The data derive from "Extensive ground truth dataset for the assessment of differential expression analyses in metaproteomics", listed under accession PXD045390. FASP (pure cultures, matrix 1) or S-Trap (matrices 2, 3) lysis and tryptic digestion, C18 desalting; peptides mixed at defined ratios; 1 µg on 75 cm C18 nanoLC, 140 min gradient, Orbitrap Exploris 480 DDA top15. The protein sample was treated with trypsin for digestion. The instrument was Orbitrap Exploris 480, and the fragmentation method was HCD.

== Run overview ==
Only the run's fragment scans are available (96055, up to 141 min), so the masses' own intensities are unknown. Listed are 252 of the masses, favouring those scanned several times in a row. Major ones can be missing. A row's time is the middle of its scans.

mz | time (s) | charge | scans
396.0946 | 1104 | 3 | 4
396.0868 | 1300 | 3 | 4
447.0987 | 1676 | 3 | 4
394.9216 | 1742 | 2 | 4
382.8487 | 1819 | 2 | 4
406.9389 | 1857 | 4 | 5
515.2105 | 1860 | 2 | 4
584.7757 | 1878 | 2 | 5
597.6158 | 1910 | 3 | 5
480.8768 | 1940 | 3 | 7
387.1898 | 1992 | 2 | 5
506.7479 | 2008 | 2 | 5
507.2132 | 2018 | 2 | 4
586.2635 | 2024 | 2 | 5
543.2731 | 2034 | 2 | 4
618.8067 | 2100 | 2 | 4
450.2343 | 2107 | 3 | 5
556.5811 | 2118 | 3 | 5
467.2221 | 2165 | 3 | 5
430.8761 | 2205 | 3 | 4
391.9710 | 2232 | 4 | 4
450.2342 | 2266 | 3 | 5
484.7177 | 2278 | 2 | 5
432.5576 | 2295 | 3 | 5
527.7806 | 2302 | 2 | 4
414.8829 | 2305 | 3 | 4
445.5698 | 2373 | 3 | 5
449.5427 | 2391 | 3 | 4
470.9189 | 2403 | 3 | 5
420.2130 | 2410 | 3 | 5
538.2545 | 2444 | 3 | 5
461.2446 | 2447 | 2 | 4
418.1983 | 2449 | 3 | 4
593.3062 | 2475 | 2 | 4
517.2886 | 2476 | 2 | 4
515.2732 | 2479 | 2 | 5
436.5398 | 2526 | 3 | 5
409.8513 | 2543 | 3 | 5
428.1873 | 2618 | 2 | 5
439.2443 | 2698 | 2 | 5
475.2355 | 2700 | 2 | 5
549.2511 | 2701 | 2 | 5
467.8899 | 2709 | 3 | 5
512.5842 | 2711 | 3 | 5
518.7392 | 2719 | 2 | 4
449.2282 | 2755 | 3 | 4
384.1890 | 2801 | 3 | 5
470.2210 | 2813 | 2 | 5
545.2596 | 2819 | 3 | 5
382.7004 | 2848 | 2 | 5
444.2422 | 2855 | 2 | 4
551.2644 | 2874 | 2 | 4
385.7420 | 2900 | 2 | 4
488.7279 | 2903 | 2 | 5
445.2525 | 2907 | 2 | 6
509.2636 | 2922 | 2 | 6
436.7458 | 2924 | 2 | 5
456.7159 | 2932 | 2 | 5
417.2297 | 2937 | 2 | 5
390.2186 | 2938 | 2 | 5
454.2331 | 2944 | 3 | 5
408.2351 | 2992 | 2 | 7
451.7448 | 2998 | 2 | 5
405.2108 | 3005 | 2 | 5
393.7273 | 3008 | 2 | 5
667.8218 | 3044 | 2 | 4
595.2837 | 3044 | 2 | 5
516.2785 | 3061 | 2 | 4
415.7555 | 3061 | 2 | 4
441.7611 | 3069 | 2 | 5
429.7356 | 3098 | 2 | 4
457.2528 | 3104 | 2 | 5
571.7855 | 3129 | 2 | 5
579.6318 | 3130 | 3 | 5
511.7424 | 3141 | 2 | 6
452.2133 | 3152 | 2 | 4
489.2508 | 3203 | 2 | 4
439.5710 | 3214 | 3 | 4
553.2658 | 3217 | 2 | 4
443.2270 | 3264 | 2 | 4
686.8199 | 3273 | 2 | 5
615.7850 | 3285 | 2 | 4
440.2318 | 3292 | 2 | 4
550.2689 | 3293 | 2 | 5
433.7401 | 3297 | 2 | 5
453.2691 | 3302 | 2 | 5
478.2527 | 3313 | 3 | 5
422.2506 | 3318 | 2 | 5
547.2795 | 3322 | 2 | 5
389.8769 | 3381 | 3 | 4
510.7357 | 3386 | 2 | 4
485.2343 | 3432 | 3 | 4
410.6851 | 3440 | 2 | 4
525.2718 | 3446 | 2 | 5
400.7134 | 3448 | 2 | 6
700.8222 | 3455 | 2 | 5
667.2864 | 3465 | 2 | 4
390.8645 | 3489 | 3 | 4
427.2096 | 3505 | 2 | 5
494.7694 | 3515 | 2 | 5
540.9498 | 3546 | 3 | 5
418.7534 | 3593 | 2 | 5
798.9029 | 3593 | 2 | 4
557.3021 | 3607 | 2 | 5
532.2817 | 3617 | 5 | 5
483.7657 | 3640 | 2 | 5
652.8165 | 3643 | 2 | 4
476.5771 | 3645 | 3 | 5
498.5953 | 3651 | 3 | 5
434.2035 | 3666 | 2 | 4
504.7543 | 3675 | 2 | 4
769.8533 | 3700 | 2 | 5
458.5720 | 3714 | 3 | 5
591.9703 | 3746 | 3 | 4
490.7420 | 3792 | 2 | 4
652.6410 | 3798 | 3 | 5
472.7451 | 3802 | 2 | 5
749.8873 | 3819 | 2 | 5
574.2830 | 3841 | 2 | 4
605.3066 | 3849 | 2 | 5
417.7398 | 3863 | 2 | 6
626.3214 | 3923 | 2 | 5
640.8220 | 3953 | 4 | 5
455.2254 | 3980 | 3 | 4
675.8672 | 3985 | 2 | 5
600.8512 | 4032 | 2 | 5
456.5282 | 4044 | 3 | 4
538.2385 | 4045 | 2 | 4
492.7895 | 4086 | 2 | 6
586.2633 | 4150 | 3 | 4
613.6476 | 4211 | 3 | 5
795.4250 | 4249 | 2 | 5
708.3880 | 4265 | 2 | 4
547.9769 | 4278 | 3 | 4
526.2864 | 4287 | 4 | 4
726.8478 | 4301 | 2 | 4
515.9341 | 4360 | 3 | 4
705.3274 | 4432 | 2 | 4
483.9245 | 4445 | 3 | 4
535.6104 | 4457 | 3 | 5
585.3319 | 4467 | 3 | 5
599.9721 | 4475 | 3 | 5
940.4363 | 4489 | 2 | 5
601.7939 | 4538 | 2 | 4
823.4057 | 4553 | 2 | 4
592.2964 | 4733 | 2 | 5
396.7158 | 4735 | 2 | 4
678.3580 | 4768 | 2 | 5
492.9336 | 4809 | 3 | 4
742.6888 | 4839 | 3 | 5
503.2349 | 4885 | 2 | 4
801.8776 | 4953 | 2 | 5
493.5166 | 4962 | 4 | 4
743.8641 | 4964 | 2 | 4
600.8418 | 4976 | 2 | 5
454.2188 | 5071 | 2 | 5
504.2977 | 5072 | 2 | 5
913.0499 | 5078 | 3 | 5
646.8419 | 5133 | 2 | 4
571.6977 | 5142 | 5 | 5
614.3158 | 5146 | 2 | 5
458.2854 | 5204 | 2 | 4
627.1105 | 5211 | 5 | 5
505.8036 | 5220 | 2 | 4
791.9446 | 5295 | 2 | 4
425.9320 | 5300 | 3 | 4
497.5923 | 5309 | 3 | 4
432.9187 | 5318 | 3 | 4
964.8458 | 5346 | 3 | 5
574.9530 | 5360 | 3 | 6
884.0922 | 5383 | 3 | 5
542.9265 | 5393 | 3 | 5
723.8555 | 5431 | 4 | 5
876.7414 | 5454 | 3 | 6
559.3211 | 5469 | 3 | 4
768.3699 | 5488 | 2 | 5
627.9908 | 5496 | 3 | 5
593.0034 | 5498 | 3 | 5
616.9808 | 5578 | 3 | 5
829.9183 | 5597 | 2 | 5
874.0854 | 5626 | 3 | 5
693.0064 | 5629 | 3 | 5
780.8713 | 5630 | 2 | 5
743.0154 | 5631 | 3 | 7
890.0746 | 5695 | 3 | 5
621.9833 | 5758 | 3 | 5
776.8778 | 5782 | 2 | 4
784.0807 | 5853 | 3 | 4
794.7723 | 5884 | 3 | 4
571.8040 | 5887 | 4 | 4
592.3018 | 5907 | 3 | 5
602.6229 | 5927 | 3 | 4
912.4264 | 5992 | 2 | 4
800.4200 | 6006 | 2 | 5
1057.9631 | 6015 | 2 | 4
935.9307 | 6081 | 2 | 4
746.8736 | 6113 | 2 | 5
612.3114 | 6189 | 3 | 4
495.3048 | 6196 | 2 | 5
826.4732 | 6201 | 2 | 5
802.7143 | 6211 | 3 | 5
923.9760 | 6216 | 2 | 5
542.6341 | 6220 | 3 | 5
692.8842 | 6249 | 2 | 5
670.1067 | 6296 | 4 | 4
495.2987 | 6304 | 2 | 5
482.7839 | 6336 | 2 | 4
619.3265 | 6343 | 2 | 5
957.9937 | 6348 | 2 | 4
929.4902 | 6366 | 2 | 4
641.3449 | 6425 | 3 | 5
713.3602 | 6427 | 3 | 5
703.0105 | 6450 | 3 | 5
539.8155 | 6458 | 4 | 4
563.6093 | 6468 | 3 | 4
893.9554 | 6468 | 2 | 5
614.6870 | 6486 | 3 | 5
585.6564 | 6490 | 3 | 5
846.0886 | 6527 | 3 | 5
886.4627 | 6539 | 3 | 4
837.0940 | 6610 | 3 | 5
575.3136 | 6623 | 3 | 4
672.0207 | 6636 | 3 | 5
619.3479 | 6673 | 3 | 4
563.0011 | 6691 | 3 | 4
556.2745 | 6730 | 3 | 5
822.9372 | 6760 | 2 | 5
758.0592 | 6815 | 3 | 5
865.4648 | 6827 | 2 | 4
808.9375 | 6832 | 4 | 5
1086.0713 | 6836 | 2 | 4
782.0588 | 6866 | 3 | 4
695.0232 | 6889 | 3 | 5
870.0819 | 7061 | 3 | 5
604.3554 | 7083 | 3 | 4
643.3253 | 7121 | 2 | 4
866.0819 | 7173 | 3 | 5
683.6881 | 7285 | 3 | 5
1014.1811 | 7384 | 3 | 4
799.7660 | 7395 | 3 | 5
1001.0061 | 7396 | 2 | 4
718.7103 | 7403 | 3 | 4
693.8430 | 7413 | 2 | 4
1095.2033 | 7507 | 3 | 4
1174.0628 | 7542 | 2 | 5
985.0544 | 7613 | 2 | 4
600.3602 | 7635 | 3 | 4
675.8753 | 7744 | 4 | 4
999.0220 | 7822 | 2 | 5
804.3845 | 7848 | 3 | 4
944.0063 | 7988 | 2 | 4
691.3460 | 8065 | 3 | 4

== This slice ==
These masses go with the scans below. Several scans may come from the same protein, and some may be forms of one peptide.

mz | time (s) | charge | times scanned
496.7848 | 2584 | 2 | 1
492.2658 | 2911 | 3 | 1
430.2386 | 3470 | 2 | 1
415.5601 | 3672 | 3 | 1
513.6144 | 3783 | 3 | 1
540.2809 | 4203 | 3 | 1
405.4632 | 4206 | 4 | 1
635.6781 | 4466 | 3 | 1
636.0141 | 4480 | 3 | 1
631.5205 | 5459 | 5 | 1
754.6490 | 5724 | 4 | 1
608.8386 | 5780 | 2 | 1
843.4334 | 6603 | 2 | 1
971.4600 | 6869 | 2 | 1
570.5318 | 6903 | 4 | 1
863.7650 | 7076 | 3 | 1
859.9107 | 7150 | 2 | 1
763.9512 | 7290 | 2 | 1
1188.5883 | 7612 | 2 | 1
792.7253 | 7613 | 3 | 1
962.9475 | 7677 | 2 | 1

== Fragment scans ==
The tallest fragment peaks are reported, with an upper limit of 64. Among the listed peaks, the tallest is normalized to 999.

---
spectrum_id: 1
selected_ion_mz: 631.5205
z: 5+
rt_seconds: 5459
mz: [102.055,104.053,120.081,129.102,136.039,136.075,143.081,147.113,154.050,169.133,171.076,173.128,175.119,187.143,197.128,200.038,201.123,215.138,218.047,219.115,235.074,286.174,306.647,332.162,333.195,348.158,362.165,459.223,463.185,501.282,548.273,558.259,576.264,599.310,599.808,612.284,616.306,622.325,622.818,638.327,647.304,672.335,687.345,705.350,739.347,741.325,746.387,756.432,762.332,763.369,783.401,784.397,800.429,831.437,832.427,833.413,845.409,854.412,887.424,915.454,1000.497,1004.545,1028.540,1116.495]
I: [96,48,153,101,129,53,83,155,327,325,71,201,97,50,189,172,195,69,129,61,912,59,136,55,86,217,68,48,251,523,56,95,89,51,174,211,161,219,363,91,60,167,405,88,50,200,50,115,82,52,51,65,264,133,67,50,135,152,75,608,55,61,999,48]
Candidate peptides:
  LSPVFDVNPAPDRNPHLETSILEGGAHDR: 90%
Annotation: 102.055 imm(E); 120.081 imm(F); 173.128 a2; 175.119 y1; 201.123 b2; 306.647 y6++; 362.165 y7-H2O++; 612.284 y6; 705.350 y19+++; 741.325 y7; 854.412 y8
Probably mixed in: SM(ox)LDLADPAWK/2 at m/z 631.81, with 147.113 y1; 235.074 b2; 333.195 y2; 348.158 b3; 463.185 b4; 501.282 y4; 616.306 y5; 647.304 b6; 687.345 y6; 762.332 b7; 800.429 y7; 915.454 y8; 1028.540 y9; 1116.495 b10

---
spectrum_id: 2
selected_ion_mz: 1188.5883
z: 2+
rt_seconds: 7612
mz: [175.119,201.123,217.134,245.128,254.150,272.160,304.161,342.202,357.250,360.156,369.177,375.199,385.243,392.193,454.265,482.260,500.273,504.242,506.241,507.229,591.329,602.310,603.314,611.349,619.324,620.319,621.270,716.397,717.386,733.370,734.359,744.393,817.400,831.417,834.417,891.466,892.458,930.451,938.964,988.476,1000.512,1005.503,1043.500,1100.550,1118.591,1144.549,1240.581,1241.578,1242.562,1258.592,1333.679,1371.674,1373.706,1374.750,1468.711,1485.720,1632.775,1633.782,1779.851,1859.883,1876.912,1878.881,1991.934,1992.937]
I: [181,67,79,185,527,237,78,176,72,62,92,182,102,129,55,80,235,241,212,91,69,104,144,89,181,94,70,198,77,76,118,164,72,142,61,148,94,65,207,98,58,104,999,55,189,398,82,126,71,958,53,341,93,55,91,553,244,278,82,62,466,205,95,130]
Candidate peptides:
  ASLLDPFFNINTPDDLVEAER: 99%
Annotation: 175.119 y1; 201.123 internal SL; 217.134 internal PF-CO; 245.128 internal PF; 254.150 b3-H2O; 272.160 b3; 304.161 y2; 342.202 internal LLD; 357.250 a4; 360.156 internal DPF; 375.199 y3; 385.243 b4; 482.260 b5-H2O; 500.273 b5; 504.242 y4; 506.241 internal PFFN; 603.314 y5; 619.324 internal PFFNI; 716.397 y6; 733.370 internal PFFNIN; 734.359 y13-H2O++; 744.393 b7; 831.417 y7; 891.466 b8; 930.451 y16-NH3++; 938.964 y16++; 988.476 b9-NH3; 1005.503 b9; 1043.500 y9; 1100.550 y19-H2O++; 1118.591 b10; 1144.549 y10; 1240.581 y11-H2O; 1241.578 y11-NH3; 1258.592 y11; 1333.679 b12; 1371.674 y12; 1485.720 y13; 1632.775 y14; 1633.782 y14 13C; 1779.851 y15; 1859.883 y16-NH3; 1876.912 y16; 1991.934 y17; 1992.937 y17 13C

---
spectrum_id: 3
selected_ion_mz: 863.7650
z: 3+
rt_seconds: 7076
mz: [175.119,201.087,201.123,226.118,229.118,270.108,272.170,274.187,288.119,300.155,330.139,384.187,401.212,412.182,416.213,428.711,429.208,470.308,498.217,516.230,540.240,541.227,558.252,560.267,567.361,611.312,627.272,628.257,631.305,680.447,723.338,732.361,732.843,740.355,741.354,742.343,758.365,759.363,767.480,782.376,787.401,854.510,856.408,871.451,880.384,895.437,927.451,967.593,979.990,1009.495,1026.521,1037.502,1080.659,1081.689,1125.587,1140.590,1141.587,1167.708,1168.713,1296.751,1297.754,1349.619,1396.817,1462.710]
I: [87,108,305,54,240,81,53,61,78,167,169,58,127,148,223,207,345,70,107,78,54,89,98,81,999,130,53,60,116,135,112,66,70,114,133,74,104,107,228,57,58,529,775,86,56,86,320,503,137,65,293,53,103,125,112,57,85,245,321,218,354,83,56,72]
Candidate peptides: unknown
A peptide near this m/z would explain some peaks: TGGNVESILSSLPPVVR/2 at m/z 862.98, with 175.119 y1; 274.187 y2; 330.139 b4; 429.208 b5; 470.308 y4; 558.252 b6; 567.361 y5; 680.447 y6; 758.365 b8; 767.480 y7; 854.510 y8; 871.451 b9; 967.593 y9; 1167.708 y11; 1296.751 y12

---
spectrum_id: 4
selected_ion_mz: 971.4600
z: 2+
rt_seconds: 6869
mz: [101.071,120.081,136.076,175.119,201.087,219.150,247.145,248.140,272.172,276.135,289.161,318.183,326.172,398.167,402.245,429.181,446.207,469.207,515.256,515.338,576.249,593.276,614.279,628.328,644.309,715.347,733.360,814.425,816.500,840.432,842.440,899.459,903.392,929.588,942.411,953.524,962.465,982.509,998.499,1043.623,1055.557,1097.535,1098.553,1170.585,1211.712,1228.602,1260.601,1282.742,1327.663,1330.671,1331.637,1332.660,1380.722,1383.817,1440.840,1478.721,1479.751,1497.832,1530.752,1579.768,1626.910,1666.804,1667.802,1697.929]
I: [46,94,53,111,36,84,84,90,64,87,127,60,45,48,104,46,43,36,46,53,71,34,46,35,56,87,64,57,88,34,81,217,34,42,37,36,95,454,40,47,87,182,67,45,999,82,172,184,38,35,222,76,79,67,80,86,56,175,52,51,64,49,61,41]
Candidate peptides:
  QFSTFAYDPAWIENPR: 99%
Annotation: 101.071 a1; 120.081 imm(F); 136.076 imm(Y); 175.119 y1; 248.140 a2; 272.172 y2; 276.135 b2; 446.207 b4-H2O; 515.256 y4; 593.276 b5-H2O; 814.425 y6; 942.411 b8-H2O; 962.465 p-H2O++; 982.509 y8; 1097.535 y9; 1260.601 y10; 1331.637 y11; 1478.721 y12; 1579.768 y13; 1666.804 y14; 1667.802 y14 13C

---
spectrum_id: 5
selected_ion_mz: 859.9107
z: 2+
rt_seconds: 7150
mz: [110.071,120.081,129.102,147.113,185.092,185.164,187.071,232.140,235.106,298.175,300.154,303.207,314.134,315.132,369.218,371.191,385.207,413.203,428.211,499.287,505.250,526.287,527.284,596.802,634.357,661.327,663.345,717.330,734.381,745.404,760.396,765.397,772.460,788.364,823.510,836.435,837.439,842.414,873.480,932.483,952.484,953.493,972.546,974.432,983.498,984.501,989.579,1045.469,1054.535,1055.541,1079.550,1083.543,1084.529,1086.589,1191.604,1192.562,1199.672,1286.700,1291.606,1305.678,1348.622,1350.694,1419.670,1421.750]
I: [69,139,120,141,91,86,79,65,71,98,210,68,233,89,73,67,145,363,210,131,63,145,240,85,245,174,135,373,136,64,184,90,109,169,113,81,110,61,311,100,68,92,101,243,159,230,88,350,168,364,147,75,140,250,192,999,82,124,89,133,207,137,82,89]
Candidate peptides:
  DALAGVFADAAPDSWGR: 99%
Annotation: 120.081 imm(F); 187.071 b2; 232.140 y2; 300.154 b3; 371.191 b4; 428.211 b5; 499.287 a6; 505.250 y4; 527.284 b6; 717.330 y6; 788.364 y7; 974.432 y9; 1045.469 y10; 1291.606 y12; 1348.622 y13; 1419.670 y14

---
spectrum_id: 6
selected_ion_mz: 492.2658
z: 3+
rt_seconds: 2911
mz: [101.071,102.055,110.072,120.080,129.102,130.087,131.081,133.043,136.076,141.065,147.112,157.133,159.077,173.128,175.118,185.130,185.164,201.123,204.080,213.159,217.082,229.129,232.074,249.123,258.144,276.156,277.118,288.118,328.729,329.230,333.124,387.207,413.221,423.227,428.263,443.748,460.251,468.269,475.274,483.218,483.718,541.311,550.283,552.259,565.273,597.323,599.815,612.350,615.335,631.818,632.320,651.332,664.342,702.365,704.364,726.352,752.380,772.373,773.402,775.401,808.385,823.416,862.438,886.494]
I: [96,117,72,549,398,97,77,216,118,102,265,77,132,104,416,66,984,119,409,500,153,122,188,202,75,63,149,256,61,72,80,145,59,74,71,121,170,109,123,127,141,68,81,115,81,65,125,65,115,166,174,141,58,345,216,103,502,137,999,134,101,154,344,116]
Candidate peptides:
  VLSEALSAGSGEAKR: 90%
Annotation: 102.055 imm(E); 175.118 y1; 185.164 a2; 213.159 b2; 288.118 internal SEA; 631.818 y13++; 632.320 y13++ 13C; 704.364 y7; 775.401 y8; 862.438 y9
Probably mixed in: C(cam)ATVEFEK/2 at m/z 492.23, with 147.112 y1; 232.074 b2; 276.156 y2; 333.124 b3; 651.332 y5; 752.380 y6; 823.416 y7

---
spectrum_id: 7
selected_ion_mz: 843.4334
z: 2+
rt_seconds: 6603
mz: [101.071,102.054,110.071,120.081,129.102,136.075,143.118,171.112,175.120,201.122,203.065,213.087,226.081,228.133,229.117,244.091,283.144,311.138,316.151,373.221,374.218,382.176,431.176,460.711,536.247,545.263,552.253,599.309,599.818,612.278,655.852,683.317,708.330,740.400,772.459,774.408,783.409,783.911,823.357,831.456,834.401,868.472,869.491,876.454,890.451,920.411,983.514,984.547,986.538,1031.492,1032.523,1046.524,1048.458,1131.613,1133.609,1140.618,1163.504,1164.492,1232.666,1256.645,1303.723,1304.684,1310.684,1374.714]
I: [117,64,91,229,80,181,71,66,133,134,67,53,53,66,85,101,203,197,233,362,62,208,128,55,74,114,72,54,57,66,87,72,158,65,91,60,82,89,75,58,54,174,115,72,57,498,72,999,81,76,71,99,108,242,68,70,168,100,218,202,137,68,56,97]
Candidate peptides:
  FYAATFPDSAVGAVIR picked at isotope +1: 90%
Annotation: 120.081 imm(F); 136.075 imm(Y); 175.120 y1; 228.133 internal AVG; 283.144 a2; 311.138 b2; 382.176 b3; 536.247 b5-H2O; 683.317 b6-H2O; 772.459 y8; 869.491 y9-H2O; 984.547 y10; 1131.613 y11; 1232.666 y12; 1303.723 y13; 1374.714 y14

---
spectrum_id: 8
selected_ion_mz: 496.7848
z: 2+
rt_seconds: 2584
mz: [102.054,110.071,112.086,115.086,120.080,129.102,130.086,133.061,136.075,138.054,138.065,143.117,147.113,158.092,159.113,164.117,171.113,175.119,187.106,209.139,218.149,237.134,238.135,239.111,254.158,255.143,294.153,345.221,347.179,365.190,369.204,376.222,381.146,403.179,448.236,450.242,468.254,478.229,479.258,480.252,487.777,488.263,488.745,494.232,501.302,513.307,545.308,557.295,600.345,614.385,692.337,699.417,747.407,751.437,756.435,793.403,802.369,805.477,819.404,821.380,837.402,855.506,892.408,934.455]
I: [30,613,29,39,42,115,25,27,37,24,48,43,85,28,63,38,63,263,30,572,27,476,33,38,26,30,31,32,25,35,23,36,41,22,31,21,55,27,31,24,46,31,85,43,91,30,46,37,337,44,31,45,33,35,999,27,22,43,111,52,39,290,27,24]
Candidate peptides:
  HVGVSGPLAR: 99%
Annotation: 110.071 imm(H); 112.086 imm(R-NH3); 158.092 y1-NH3; 159.113 internal VS-CO; 175.119 y1; 187.106 internal VS; 209.139 a2; 237.134 b2; 294.153 b3; 480.252 b5; 487.777 p-H2O++; 488.263 p-NH3++; 513.307 y5; 600.345 y6; 699.417 y7; 747.407 b8; 756.435 y8; 855.506 y9

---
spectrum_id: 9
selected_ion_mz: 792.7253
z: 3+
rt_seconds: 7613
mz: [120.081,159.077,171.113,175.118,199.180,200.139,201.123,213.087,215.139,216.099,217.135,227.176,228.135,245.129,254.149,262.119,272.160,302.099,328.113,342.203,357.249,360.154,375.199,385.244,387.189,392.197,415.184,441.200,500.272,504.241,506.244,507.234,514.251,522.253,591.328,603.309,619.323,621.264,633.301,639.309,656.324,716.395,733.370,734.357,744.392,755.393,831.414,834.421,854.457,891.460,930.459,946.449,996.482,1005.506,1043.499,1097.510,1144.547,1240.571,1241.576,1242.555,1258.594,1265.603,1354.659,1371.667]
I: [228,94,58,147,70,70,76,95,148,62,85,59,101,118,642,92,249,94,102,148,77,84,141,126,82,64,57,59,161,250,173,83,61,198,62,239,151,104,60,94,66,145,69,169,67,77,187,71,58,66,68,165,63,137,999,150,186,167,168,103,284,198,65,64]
The same neutral mass as scan 2, at another charge and at about the same time. Recurring here: scan 2's y4, y5, y6, y7, y9, y10, y11 and y12.
Candidate peptides:
  ASLLDPFFNINTPDDLVEAER: 99%
Annotation: 120.081 imm(F); 159.077 b2; 175.118 y1; 199.180 internal LL-CO; 200.139 internal NI-CO; 201.123 internal SL; 213.087 internal DP; 216.099 internal NT; 217.135 internal PF-CO; 227.176 internal LL; 228.135 internal NI; 245.129 internal PF; 254.149 b3-H2O; 262.119 internal FN; 272.160 b3; 328.113 internal PDD; 342.203 internal LLD; 357.249 a4; 360.154 internal DPF; 375.199 y3; 385.244 b4; 392.197 internal PFF; 441.200 internal PDDL; 500.272 b5; 504.241 y4; 522.253 y9++; 603.309 y5; 619.323 internal PFFNI; 716.395 y6; 733.370 internal PFFNIN; 734.357 y13-H2O++; 744.392 b7; 831.414 y7; 891.460 b8; 946.449 y8; 1005.506 b9; 1043.499 y9; 1144.547 y10; 1240.571 y11-H2O; 1241.576 y11-H2O 13C; 1258.594 y11; 1354.659 y12-NH3; 1371.667 y12

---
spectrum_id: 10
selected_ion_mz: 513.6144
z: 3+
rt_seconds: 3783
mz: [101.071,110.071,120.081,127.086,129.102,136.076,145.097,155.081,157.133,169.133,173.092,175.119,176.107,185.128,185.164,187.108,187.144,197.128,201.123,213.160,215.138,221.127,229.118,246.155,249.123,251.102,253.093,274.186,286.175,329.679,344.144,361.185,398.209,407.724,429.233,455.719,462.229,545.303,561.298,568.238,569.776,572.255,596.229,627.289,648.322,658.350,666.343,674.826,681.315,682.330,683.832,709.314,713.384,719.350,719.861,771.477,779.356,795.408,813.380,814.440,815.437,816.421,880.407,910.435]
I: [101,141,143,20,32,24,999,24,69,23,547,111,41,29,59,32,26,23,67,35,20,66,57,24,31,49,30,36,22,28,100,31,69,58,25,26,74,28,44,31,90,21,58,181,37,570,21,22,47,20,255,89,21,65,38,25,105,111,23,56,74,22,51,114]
Candidate peptides: unknown
A peptide near this m/z would explain some peaks: TALDDIDHPVTGER/3 at m/z 513.59, with 173.092 b2; 175.119 y1; 286.175 b3; 361.185 y3; 462.229 y4; 561.298 y5; 658.350 y6; 795.408 y7; 910.435 y8

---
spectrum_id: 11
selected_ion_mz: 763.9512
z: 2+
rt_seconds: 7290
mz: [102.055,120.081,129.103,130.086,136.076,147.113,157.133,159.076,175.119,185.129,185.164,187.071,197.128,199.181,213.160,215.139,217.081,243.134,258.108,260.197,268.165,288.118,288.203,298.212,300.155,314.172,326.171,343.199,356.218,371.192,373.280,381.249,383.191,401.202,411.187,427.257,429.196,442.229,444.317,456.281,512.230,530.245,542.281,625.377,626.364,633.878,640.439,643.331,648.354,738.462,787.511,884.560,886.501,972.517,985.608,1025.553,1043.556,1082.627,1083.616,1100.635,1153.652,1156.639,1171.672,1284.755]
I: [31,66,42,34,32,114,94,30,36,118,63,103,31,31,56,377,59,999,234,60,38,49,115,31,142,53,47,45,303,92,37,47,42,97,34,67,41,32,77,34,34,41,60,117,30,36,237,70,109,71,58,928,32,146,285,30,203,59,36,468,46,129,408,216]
Candidate peptides:
  LELADTPFPVALIK: 90%
Annotation: 102.055 imm(E); 120.081 imm(F); 129.103 y1-H2O; 130.086 y1-NH3; 147.113 y1; 157.133 internal LA-CO; 185.129 internal LA; 197.128 internal PV; 215.139 a2; 217.081 internal DT; 243.134 b2; 260.197 y2; 268.165 internal PVA; 288.118 internal ADT; 298.212 internal ALI; 300.155 internal LAD; 314.172 internal ELA; 356.218 b3; 373.280 y3; 381.249 internal PVAL; 401.202 internal LADT; 427.257 b4; 429.196 internal ELAD; 444.317 y4; 542.281 b5; 633.878 y12-H2O++; 640.439 y6; 643.331 b6; 787.511 y7; 884.560 y8; 985.608 y9; 1082.627 y10-H2O; 1083.616 y10-NH3; 1100.635 y10; 1153.652 y11-H2O; 1171.672 y11; 1284.755 y12
Probably mixed in: GEALLASPYFAFLK/2 at m/z 763.91, with 187.071 b2; 258.108 b3; 371.192 b4; 972.517 y8; 1043.556 y9; 1156.639 y10

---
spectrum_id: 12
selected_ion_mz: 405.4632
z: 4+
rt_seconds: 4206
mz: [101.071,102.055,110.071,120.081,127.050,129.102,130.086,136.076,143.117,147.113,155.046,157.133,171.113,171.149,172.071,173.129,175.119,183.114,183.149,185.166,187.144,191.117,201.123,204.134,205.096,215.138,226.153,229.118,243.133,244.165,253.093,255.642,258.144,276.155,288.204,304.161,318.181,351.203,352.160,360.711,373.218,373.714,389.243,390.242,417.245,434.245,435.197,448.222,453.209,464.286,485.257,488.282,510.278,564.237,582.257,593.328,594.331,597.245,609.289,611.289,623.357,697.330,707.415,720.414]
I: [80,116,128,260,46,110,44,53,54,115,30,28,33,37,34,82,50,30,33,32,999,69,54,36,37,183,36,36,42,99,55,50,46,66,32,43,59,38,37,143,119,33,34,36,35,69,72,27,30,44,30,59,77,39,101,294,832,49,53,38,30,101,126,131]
Candidate peptides:
  HDVTEVAFPLHPTR: 99%
Annotation: 102.055 imm(E); 110.071 imm(H); 120.081 imm(F); 127.050 b2++; 175.119 y1; 253.093 b2; 255.642 y4++; 318.181 internal VAF; 352.160 b3; 360.711 y6++; 373.218 y3; 434.245 y7++; 435.197 b4-H2O; 453.209 b4; 510.278 y4; 564.237 b5-H2O; 582.257 b5; 623.357 y5; 720.414 y6

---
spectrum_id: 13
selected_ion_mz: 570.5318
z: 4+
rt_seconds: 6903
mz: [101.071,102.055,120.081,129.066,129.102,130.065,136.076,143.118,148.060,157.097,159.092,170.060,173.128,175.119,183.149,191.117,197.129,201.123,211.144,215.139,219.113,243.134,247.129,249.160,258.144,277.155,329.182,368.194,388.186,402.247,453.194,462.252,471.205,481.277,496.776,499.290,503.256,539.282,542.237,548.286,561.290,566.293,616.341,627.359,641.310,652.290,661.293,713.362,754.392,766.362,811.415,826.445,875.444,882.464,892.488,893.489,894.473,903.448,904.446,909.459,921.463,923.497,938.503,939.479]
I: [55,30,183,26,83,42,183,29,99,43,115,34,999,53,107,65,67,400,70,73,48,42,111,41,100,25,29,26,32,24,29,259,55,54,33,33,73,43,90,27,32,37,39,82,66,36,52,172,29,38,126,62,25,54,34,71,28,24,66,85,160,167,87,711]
Candidate peptides: no confident match

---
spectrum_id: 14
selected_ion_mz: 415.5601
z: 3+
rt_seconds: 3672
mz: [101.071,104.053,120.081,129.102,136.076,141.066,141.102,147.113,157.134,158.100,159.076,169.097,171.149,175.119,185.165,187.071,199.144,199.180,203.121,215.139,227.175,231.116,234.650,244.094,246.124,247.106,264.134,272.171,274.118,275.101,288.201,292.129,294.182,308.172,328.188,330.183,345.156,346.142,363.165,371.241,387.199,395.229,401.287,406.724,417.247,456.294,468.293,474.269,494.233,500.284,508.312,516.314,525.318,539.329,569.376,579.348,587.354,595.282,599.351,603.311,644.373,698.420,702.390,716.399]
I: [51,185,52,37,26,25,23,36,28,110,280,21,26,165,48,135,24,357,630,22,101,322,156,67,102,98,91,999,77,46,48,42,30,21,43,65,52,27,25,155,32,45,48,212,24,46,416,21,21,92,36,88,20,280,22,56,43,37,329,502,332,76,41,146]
Candidate peptides: not identified
A peptide near this m/z would explain some peaks: MVVIDPR/2 at m/z 415.23, with 175.119 y1; 231.116 b2; 272.171 y2; 330.183 b3; 387.199 y3; 500.284 y4; 599.351 y5; 698.420 y6

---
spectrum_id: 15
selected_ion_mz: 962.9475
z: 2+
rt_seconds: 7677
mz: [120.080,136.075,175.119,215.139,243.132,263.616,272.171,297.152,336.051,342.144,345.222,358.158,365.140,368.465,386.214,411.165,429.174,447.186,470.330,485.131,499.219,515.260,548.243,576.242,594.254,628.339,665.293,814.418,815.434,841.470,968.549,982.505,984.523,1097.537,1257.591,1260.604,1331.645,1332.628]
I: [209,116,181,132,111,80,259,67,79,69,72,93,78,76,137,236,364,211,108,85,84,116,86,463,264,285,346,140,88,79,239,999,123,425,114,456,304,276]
Compared with scan 4, this peptide measures about 17.03 Da lighter. Shared peaks include that scan's y1, y2, y4, y6, y8, y9, y10 and y11.
Candidate peptides:
  (pyro)-QFSTFAYDPAWIENPR: 99%
Annotation: 120.080 imm(F); 136.075 imm(Y); 175.119 y1; 215.139 internal IE-CO; 243.132 internal IE; 272.171 y2; 386.214 y3; 429.174 b4-H2O; 447.186 b4; 515.260 y4; 576.242 b5-H2O; 594.254 b5; 628.339 y5; 665.293 b6; 814.418 y6; 982.505 y8; 1097.537 y9; 1260.604 y10; 1331.645 y11

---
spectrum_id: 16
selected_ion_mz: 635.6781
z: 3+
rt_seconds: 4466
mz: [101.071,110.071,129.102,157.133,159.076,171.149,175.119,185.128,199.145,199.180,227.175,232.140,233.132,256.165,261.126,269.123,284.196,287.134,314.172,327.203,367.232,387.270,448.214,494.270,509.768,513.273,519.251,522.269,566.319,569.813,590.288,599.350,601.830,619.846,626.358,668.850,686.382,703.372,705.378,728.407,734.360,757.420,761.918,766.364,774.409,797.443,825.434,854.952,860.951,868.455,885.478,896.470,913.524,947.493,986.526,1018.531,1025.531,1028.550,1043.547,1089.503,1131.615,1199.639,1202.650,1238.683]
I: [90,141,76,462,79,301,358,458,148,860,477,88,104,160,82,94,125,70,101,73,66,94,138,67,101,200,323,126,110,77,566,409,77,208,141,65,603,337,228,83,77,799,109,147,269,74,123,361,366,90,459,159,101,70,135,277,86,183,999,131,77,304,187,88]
Candidate peptides:
  LAAAIEHPSQIAIAASEGR: 99%
Annotation: 101.071 imm(Q); 110.071 imm(H); 157.133 a2; 175.119 y1; 185.128 b2; 232.140 y2; 256.165 b3; 287.134 y6-NH3++; 314.172 internal AIE; 327.203 b4; 448.214 y4; 509.768 b10++; 519.251 y5; 590.288 y6; 601.830 b12++; 668.850 y13++; 703.372 y7; 774.409 y8; 825.434 y16++; 860.951 y17++; 896.470 y18++; 1018.531 b10; 1131.615 b11; 1199.639 y12; 1202.650 b12
Probably mixed in: LLGTQASPDLVR/2 at m/z 635.36, with 227.175 b2; 284.196 b3; 387.270 y3; 599.350 y5; 686.382 y6; 757.420 y7; 885.478 y8; 986.526 y9; 1043.547 y10

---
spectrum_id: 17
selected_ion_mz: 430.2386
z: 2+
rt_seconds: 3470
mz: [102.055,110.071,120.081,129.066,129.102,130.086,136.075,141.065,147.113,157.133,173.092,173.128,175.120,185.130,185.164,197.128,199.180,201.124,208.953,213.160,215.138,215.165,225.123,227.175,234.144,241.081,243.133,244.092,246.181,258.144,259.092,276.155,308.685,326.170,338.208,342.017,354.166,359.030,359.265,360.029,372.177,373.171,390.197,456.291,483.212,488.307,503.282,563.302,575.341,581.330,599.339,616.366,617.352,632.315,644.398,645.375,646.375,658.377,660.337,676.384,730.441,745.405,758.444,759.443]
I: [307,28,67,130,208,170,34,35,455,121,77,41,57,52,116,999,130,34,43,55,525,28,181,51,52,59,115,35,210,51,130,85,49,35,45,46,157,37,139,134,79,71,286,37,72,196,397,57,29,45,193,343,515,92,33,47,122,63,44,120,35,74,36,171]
Candidate peptides: no peptide assigned

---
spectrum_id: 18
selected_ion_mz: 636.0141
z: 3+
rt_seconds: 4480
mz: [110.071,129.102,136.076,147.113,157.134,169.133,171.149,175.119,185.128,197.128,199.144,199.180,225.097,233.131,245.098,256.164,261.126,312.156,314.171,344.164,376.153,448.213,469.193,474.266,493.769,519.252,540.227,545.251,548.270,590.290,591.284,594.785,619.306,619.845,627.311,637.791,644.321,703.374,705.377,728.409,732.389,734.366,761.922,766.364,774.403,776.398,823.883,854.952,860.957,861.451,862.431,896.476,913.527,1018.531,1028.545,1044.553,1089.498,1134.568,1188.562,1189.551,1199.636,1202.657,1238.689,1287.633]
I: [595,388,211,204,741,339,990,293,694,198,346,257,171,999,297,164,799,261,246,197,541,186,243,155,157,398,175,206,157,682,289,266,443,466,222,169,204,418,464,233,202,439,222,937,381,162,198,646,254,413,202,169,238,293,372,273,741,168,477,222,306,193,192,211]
Candidate peptides:
  LAAAIEHPSQIAIAASEGR picked at isotope +1: 99%
Annotation: 110.071 imm(H); 157.134 a2; 175.119 y1; 185.128 b2; 256.164 b3; 314.171 internal AIE; 448.213 y4; 519.252 y5; 590.290 y6; 703.374 y7; 774.403 y8; 860.957 y17++; 861.451 y17++ 13C; 896.476 y18++; 1018.531 b10; 1199.636 y12; 1202.657 b12

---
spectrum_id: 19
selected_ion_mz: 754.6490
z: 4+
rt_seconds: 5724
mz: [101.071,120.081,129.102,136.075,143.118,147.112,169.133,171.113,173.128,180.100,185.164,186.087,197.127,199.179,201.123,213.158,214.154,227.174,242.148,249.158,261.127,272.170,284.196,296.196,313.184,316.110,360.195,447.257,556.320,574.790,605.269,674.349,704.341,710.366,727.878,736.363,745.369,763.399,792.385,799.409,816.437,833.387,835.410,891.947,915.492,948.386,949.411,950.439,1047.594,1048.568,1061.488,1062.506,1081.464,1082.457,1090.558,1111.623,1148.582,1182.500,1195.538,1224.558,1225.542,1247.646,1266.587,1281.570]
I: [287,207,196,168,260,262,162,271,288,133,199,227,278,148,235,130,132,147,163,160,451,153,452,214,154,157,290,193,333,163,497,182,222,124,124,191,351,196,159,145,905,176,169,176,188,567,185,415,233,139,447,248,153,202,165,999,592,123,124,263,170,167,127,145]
Candidate peptides:
  LSQQALHVAVNADAAAEDVPVVPDRFPGK picked at isotope +1: 85%
Annotation: 101.071 imm(Q); 120.081 imm(F); 129.102 y1-H2O; 147.112 y1; 173.128 a2; 201.123 b2; 296.196 internal VPV; 313.184 internal QAL; 316.110 internal AED; 360.195 y6++; 556.320 y10++; 674.349 b13++; 727.878 y13++; 763.399 y14++; 799.409 y7-NH3; 816.437 y7; 891.947 y17++; 915.492 y8; 1047.594 b10; 1111.623 y10; 1148.582 b23++

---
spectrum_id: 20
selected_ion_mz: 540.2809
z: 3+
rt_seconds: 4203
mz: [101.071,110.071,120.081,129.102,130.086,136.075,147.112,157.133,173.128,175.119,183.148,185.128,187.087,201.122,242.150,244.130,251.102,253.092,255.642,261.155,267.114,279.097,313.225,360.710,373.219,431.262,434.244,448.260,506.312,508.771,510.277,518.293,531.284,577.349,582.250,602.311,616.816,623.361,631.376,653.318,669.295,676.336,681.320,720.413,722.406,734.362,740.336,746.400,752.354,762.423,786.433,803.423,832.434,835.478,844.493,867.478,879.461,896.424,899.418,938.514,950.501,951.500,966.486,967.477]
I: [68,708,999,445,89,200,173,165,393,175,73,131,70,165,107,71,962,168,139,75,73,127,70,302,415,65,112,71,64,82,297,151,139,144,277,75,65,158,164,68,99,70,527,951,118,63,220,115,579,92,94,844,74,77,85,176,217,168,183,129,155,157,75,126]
The same neutral mass as scan 12, at another charge and at about the same time. Recurring here: that scan's y1, y3, y4, y4++, y5, y6, y6++ and y7++.
Candidate peptides:
  HDVTEVAFPLHPTR: 99%
Annotation: 110.071 imm(H); 120.081 imm(F); 173.128 internal VT-CO; 175.119 y1; 201.122 internal VT; 253.092 b2; 255.642 y4++; 360.710 y6++; 373.219 y3; 434.244 y7++; 510.277 y4; 582.250 b5; 623.361 y5; 681.320 b6; 720.413 y6; 752.354 b7; 867.478 y7; 899.418 b8; 938.514 y8
Probably mixed in: DYGDLSGLNK/2 at m/z 541.26, with 147.112 y1; 261.155 y2; 279.097 b2; 431.262 y4; 518.293 y5; 631.376 y6; 746.400 y7; 803.423 y8; 966.486 y9

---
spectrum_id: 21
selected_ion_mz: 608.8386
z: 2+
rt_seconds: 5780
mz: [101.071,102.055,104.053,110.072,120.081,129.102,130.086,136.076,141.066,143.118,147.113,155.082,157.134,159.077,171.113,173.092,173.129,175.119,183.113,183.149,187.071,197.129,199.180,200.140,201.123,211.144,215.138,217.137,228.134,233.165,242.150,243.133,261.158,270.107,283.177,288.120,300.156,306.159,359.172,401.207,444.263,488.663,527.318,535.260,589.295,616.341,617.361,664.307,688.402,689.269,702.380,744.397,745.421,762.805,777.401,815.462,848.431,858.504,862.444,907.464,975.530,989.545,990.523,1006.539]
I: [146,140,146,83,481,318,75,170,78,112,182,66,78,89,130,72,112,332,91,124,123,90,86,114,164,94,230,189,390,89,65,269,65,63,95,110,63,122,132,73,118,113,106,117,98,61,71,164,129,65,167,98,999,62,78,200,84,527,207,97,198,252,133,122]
Candidate peptides:
  AGVMLGAESLLR: 99%
Annotation: 101.071 a2; 102.055 imm(E); 104.053 imm(M); 175.119 y1; 200.140 a3; 228.134 b3; 242.150 internal LGA; 270.107 internal AES-H2O; 288.120 internal AES; 359.172 b4; 617.361 y5; 688.402 y6; 745.421 y7; 858.504 y8; 989.545 y9

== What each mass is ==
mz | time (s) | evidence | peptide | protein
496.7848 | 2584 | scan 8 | HVGVSGPLAR | Type II toxin-antitoxin system HipA family toxin (Q1M6F6)
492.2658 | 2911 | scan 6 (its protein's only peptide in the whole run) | VLSEALSAGSGEAKR | PhnB-like domain-containing protein (Q1MEZ0) (rests on one peptide)
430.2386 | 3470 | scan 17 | not assigned | -
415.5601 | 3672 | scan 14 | not assigned | -
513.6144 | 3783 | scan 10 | not assigned | -
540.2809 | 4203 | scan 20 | HDVTEVAFPLHPTR | mobA
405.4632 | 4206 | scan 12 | HDVTEVAFPLHPTR | mobA
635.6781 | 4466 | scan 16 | LAAAIEHPSQIAIAASEGR | mobA
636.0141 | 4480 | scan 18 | LAAAIEHPSQIAIAASEGR picked at isotope +1 | mobA
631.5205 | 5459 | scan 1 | LSPVFDVNPAPDRNPHLETSILEGGAHDR | Type II toxin-antitoxin system HipA family toxin (Q1M6F6)
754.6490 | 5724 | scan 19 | LSQQALHVAVNADAAAEDVPVVPDRFPGK picked at isotope +1 | mobA
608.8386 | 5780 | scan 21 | AGVMLGAESLLR | mobA
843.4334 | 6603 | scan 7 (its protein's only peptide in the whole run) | FYAATFPDSAVGAVIR picked at isotope +1 | PhnB-like domain-containing protein (Q1MEZ0) (rests on one peptide)
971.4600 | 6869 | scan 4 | QFSTFAYDPAWIENPR | Type II toxin-antitoxin system HipA family toxin (Q1M6F6)
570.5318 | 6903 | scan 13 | not assigned | -
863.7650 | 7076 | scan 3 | not assigned | -
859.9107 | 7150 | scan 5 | DALAGVFADAAPDSWGR | Type II toxin-antitoxin system HipA family toxin (Q1M6F6)
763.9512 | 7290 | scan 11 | LELADTPFPVALIK | Type II toxin-antitoxin system HipA family toxin (Q1M6F6)
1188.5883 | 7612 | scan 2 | ASLLDPFFNINTPDDLVEAER | mobA
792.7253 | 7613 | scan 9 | ASLLDPFFNINTPDDLVEAER | mobA
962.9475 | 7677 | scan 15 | (pyro)-QFSTFAYDPAWIENPR | Type II toxin-antitoxin system HipA family toxin (Q1M6F6)

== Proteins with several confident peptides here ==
- Scans 1, 4, 5, 8, 11 and 15: 5 peptides of Type II toxin-antitoxin system HipA family toxin (pRL110230, Q1M6F6, Rhizobium johnstonii). These scans cover residues 29-44, 70-86, 221-234, 316-344 and 384-393 of its 410 residues.
- Scans 2, 9, 12, 16, 18, 19, 20 and 21: 5 peptides of Molybdenum cofactor guanylyltransferase (mobA, Q1MFQ6, Rhizobium johnstonii). These scans cover residues 29-40, 46-74, 115-133 and 168-202 of its 209 residues.
- Scans 6 and 7: 2 peptides of PhnB-like domain-containing protein (RL2996, Q1MEZ0, Rhizobium johnstonii). These scans cover residues 21-36 and 122-136 of its 158 residues.